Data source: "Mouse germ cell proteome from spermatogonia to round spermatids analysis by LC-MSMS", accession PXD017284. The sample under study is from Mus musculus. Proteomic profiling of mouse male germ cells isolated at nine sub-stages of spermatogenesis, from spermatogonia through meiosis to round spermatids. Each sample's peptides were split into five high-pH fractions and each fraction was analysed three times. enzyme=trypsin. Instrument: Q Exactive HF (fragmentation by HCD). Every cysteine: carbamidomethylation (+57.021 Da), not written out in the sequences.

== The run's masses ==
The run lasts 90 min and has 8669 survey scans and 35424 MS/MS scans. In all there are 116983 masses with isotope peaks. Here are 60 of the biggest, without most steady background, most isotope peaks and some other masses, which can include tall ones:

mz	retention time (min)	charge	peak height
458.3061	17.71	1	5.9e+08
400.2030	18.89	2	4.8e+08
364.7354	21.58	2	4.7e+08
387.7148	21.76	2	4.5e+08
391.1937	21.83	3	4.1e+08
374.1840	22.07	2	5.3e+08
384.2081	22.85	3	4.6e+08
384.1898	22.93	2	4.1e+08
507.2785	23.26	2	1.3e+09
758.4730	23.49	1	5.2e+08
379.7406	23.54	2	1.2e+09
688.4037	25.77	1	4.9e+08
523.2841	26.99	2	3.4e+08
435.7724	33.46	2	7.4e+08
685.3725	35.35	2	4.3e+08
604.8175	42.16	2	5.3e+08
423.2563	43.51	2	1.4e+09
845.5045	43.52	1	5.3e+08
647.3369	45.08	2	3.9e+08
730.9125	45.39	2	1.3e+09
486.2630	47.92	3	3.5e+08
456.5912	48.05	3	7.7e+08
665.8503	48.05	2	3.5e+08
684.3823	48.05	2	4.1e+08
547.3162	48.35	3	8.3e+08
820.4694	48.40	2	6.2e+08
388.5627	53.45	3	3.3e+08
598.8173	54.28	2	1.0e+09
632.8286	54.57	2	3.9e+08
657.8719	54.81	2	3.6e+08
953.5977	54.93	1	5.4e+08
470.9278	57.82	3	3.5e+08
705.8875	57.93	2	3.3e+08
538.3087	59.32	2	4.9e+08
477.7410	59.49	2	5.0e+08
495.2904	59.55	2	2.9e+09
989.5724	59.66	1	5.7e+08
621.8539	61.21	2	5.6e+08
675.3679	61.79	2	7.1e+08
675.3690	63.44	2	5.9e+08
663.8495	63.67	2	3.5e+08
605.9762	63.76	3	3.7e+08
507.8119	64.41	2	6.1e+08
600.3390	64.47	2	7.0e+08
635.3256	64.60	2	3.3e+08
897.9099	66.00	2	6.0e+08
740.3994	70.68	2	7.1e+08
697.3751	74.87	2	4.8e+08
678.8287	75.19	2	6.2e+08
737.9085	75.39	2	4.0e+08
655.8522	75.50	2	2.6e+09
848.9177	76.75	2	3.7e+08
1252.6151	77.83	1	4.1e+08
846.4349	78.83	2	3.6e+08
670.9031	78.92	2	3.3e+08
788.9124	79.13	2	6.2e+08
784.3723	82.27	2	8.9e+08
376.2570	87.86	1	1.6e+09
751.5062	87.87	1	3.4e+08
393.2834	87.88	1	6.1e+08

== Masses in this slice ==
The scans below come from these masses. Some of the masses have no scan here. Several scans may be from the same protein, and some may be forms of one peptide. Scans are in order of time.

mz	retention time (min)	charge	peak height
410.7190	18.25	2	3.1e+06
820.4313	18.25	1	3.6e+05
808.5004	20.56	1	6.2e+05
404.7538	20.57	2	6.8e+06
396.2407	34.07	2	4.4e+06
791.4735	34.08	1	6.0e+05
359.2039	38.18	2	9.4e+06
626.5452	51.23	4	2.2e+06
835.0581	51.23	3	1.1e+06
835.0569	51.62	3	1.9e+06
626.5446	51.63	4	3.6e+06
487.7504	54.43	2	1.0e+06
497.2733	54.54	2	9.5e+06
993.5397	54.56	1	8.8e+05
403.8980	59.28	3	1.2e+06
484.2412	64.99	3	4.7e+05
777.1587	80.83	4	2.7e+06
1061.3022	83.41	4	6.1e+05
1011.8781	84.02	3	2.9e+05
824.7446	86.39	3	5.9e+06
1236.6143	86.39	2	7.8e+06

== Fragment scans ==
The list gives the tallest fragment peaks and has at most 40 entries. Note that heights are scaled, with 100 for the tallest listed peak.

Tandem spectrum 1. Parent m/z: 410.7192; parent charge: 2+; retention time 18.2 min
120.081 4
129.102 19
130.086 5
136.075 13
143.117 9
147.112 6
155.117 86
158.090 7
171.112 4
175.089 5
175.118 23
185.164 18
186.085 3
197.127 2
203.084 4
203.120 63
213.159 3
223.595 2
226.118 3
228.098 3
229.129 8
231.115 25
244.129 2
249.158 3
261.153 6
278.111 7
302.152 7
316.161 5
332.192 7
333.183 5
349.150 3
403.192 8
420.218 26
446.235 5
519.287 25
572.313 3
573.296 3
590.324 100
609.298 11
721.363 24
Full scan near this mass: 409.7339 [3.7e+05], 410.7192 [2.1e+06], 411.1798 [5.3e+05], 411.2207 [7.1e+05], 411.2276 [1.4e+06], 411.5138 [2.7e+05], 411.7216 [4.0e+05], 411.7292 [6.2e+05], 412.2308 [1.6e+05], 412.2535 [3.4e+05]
Sequences that fit:
* VMAVSSAR, 99%
What each peak is:
mz,ion
590.32,y6
203.12,a2
420.22,y4
519.29,y5
231.12,b2
721.36,y7
175.12,y1
143.12,int. AV-28
229.13,y2-17
403.19,y4-17
158.09,y1-17
302.15,b3
333.18,y3
316.16,y3-17
175.09,int. MA-28
203.08,int. MA
171.11,int. AV
572.31,y6-18
573.30,y6-17

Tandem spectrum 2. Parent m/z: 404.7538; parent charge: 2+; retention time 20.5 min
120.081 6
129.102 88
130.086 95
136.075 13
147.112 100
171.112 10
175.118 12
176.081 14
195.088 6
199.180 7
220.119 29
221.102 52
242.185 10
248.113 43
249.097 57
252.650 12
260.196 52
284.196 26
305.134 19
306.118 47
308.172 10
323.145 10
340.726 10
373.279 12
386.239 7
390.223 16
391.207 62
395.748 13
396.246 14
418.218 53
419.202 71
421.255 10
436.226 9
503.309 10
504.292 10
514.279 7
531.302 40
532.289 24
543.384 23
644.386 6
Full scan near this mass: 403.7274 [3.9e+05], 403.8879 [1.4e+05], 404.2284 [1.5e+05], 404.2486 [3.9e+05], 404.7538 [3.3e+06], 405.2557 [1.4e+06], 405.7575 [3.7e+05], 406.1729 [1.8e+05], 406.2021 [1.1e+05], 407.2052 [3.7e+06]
Sequences that fit:
* QHGIILK, 99%
What each peak is:
mz,ion
147.11,y1
130.09,y1-17
129.10,y1-18
419.20,b4-17
249.10,b2-17
418.22,b4-18
260.20,y2
306.12,b3-17
248.11,b2-18
531.30,b5-18
284.20,int. GII
532.29,b5-17
543.38,y5
305.13,b3-18
395.75,parent-18(2+)
373.28,y3
340.73,y6(2+)
421.26,int. HGII
323.15,b3
171.11,int. GI
242.19,y2-18
308.17,int. HGI
436.23,b4
195.09,int. HG
644.39,b6-18

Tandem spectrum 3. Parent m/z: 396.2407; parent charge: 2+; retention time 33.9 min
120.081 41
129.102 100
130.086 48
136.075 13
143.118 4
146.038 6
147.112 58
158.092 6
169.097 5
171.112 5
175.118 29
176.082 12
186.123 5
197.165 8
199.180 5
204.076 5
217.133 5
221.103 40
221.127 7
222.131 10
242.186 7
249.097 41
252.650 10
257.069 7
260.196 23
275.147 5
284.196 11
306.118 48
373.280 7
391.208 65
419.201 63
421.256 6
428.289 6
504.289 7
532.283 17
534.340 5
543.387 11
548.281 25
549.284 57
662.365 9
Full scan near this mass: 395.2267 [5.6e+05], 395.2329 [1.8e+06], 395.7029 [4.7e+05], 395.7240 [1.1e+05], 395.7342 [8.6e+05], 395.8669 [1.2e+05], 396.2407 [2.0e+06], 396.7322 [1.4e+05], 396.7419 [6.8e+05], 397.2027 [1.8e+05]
Compared with scan 2, the neutral mass is about 17.03 Da lighter. The peaks in common include that scan's y1, y2, y3 and y5. Moved by the same mass: that scan's b3 to 306.12, b4 to 419.20.
Sequences that fit:
* [Gln->pyro-Glu]-QHGIILK, 99%
What each peak is:
mz,ion
129.10,y1-18
391.21,a4
419.20,b4
147.11,y1
306.12,b3
130.09,y1-17
249.10,b2
221.10,a2
260.20,y2
532.28,b5
284.20,int. GII
543.39,y5
242.19,y2-18
504.29,a5
373.28,y3
421.26,int. HGII
171.11,int. GI
143.12,int. GI-28

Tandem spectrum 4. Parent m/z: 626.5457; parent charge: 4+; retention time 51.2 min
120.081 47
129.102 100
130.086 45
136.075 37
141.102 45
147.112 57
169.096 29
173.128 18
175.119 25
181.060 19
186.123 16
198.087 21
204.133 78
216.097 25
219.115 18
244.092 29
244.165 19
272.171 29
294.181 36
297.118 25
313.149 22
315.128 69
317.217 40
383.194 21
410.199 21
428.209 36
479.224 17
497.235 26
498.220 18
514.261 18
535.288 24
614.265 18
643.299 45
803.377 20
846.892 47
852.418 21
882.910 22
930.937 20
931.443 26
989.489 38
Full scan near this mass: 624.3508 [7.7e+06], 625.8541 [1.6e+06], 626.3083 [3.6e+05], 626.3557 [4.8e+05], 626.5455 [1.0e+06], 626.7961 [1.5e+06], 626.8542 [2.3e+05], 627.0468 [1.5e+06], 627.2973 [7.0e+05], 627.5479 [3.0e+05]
Sequences that fit:
* QN[Deamidated]AISQPASGSTFSHHSMVSMLGK, 98%
What each peak is:
mz,ion
129.10,y1-18
204.13,y2
315.13,b3
147.11,y1
846.89,y16(2+)
120.08,F immonium
130.09,y1-17
643.30,b6
141.10,int. PA-28
317.22,y3
989.49,y9
428.21,b4
169.10,int. PA
244.09,b2
931.44,y18(2+)+i
497.24,b5-18
297.12,b3-18
216.10,a2
535.29,y5
313.15,int. SQP
410.20,b4-18
930.94,y18(2+)
803.38,y15(2+)
498.22,b5-17
186.12,y2-18

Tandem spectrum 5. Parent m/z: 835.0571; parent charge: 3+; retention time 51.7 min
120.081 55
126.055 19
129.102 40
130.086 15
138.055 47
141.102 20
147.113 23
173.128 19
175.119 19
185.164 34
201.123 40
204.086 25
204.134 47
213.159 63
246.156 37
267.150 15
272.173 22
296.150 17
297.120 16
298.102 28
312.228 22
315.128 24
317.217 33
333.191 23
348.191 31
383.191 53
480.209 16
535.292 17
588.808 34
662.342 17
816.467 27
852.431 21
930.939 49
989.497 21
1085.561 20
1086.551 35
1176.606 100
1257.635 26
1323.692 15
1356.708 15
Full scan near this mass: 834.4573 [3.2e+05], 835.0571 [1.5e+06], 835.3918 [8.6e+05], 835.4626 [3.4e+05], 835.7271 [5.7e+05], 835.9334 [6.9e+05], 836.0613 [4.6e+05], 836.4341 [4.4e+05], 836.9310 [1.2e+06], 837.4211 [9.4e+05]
The same neutral mass as scan 4, in a different charge state. Shared peaks include scan 4's b3, y1, y2, y3, y5, y9 and y18(2+).
Sequences that fit:
* QN[Deamidated]AISQPASGSTFSHHSMVSMLGK, 90%
What each peak is:
mz,ion
120.08,F immonium
930.94,y18(2+)
204.13,y2
129.10,y1-18
317.22,y3
298.10,b3-17
315.13,b3
147.11,y1
989.50,y9
852.43,y8
535.29,y5
297.12,b3-18
130.09,y1-17

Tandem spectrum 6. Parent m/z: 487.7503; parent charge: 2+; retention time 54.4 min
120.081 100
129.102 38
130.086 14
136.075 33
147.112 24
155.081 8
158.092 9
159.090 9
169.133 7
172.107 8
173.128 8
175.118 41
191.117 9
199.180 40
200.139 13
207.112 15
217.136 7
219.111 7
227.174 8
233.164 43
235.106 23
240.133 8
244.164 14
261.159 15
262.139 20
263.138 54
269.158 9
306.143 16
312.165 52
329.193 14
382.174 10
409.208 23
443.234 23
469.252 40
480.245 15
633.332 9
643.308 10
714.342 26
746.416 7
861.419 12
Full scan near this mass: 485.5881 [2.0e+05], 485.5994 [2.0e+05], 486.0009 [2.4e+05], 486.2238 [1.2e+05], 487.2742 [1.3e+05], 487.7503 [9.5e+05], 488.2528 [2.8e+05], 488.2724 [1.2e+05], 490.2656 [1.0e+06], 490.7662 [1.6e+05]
Sequences that fit:
* IFAYAFDK, 99%
What each peak is:
mz,ion
120.08,F immonium
233.16,a2
129.10,y1-18
136.08,Y immonium
714.34,y6
147.11,y1
409.21,y3
262.14,y2
306.14,int. AYA
480.25,y4
261.16,b2
130.09,y1-17
861.42,y7
643.31,y5
382.17,int. FAY

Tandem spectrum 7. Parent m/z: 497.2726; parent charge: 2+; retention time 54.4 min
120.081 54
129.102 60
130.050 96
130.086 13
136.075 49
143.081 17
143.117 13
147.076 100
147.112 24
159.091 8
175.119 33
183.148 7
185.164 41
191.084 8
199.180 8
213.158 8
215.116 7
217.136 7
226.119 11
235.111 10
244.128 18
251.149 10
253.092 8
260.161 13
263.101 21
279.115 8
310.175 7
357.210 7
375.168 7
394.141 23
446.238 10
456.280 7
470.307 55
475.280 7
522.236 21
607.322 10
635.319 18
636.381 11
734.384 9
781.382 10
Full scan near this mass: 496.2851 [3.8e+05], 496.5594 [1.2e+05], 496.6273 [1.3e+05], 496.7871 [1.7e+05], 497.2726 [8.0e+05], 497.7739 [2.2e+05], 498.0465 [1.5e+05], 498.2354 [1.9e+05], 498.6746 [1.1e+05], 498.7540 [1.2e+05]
Sequences that fit:
* VIKDFMIQ, 95%
What each peak is:
mz,ion
147.08,y1
130.05,y1-17
120.08,F immonium
185.16,a2
394.14,int. DFM
522.24,int. KDFM
260.16,y2
781.38,y6
734.38,b6
213.16,b2
456.28,b4
357.21,int. IKD

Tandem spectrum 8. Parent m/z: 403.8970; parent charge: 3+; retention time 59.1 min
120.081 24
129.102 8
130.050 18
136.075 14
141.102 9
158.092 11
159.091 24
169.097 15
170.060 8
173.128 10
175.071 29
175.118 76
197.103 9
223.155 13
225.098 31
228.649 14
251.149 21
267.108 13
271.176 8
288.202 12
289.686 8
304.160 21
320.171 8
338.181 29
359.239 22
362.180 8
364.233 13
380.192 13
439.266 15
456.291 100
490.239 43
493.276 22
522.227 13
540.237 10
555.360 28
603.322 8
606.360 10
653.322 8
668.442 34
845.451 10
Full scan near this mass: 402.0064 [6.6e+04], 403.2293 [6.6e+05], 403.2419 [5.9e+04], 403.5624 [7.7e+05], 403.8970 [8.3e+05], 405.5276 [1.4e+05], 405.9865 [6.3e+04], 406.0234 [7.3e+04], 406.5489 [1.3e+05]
Sequences that fit:
* LLHELLWER picked at isotope +1, 99%
What each peak is:
mz,ion
175.12,y1
490.24,y3
159.09,W immonium
493.28,b4
304.16,y2
364.23,b3
380.19,int. LHE
158.09,y1-17
606.36,b5
845.45,y6
603.32,y4
362.18,int. LHE-18

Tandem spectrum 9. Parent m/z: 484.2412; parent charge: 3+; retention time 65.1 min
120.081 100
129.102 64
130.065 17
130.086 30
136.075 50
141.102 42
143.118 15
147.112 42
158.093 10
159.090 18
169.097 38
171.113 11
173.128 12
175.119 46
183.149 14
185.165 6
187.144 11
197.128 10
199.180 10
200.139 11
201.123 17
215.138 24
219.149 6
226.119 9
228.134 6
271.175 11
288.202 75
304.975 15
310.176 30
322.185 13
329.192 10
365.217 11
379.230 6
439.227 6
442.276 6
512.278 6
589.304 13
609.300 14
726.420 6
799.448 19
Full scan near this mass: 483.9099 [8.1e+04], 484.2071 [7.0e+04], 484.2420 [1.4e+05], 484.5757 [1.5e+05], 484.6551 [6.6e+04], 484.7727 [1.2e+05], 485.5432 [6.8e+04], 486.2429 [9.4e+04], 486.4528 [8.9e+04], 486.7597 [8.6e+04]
Sequences that fit: no reliable match

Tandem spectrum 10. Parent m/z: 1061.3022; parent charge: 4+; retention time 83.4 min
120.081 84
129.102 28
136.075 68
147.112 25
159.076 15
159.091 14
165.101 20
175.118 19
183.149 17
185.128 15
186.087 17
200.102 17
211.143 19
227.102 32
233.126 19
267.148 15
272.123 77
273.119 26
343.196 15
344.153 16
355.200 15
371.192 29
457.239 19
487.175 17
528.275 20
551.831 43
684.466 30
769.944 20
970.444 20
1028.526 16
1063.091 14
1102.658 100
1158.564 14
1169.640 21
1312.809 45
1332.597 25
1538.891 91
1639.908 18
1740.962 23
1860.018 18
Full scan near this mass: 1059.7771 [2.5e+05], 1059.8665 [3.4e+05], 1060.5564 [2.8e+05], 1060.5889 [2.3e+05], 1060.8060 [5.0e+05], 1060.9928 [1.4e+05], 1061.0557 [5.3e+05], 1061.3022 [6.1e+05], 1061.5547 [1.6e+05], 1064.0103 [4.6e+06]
Sequences that fit: no reliable match

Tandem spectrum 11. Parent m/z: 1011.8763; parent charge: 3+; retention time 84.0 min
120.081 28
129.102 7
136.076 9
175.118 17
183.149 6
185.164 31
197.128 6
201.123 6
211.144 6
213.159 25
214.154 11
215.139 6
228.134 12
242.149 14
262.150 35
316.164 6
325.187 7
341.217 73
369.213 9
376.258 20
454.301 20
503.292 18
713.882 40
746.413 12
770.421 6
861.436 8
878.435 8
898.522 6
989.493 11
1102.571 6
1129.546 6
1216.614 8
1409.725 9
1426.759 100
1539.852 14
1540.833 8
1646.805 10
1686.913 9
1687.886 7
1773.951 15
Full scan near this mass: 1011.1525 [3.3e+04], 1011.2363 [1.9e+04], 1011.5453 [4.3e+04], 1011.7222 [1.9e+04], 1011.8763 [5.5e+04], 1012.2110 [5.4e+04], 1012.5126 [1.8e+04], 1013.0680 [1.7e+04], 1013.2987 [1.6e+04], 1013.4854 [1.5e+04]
Sequences that fit:
* LVQLVEDYSLVSFIPLNIQDKDSIQR picked at isotope +1, 99%
What each peak is:
mz,ion
1426.76,y12
341.22,b3
713.88,y12(2+)
185.16,a2
120.08,F immonium
213.16,b2
454.30,b4
503.29,y4
175.12,y1
1773.95,y15
1539.85,y13
242.15,int. QL
746.41,y6
228.13,int. VQ
214.15,int. QL-28
989.49,y8
136.08,Y immonium
1686.91,y14
1409.73,y12-17
1216.61,y10
861.44,y7
325.19,int. PLN
183.15,int. IP-28
201.12,int. SL
211.14,int. IP
770.42,y13(2+)
1102.57,y9

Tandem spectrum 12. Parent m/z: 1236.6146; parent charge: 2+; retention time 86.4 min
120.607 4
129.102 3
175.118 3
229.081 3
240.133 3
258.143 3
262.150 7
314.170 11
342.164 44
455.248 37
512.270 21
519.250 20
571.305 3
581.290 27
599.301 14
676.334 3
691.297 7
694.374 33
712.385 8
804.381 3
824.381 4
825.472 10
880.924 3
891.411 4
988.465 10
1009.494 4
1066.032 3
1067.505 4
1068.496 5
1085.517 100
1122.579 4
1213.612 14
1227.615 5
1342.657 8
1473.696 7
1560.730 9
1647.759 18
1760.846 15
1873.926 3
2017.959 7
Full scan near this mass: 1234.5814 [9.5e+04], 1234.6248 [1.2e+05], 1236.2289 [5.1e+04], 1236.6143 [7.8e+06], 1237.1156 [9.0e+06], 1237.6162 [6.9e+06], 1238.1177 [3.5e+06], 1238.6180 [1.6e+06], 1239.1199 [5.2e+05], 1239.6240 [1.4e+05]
Sequences that fit:
* [Acetyl]-ADLLGSILSSMEKPPSLGDQESR, 99%
What each peak is:
mz,ion
1085.52,y10
342.16,b3
455.25,b4
581.29,b6-18
512.27,b5
519.25,y4
1647.76,y15
1760.85,y16
1213.61,y11
599.30,b6
314.17,a3
988.47,y9
825.47,b8
1560.73,y14
1342.66,y12
712.39,b7
691.30,y6
1473.70,y13
262.15,y2
1227.62,parent-18(2+)
1068.50,y10-17
1122.58,y21(2+)
1009.49,y19(2+)
824.38,y15(2+)
1067.51,y10-18
891.41,y8
880.92,y16(2+)
1873.93,y17
240.13,int. EK-18
229.08,b2
571.31,a6
175.12,y1
804.38,y7
1066.03,y20(2+)
258.14,int. EK

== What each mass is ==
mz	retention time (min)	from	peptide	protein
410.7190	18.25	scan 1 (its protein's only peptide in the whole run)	VMAVSSAR	Zc3hav1l (rests on one peptide)
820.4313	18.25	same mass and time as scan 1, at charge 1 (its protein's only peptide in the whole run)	VMAVSSAR	Zc3hav1l (rests on one peptide)
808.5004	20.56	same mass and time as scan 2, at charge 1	QHGIILK	Nup133 (or a close relative)
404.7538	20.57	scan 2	QHGIILK	Nup133 (or a close relative)
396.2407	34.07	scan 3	[Gln->pyro-Glu]-QHGIILK	Nup133 (or a close relative)
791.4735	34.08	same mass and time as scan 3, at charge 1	[Gln->pyro-Glu]-QHGIILK	Nup133 (or a close relative)
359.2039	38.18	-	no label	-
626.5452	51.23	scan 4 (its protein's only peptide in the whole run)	QN[Deamidated]AISQPASGSTFSHHSMVSMLGK	Ubap2l (rests on one peptide)
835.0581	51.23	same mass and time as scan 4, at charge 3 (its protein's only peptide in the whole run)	QN[Deamidated]AISQPASGSTFSHHSMVSMLGK	Ubap2l (rests on one peptide)
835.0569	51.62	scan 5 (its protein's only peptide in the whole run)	QN[Deamidated]AISQPASGSTFSHHSMVSMLGK	Ubap2l (rests on one peptide)
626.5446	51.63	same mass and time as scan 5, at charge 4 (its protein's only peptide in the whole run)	QN[Deamidated]AISQPASGSTFSHHSMVSMLGK	Ubap2l (rests on one peptide)
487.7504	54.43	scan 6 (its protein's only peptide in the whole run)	IFAYAFDK	Zmynd19 (rests on one peptide)
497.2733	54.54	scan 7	VIKDFMIQ	Ppib (or a close relative)
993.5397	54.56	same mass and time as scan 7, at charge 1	VIKDFMIQ	Ppib (or a close relative)
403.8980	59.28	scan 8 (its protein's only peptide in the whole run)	LLHELLWER picked at isotope +1	Zmynd19 (rests on one peptide)
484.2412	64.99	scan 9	no label	-
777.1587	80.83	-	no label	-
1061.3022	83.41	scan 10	no label	-
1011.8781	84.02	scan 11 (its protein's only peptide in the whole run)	LVQLVEDYSLVSFIPLNIQDKDSIQR picked at isotope +1	Gpn2 (rests on one peptide)
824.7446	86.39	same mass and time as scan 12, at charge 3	[Acetyl]-ADLLGSILSSMEKPPSLGDQESR	Spag7
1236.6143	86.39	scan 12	[Acetyl]-ADLLGSILSSMEKPPSLGDQESR	Spag7

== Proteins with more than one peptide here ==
- Scans 6 and 8: 2 peptides of Zinc finger MYND domain-containing protein 19 (Zmynd19, Q9CQG3). These scans cover residues 51-58 and 67-75 of its 227 residues.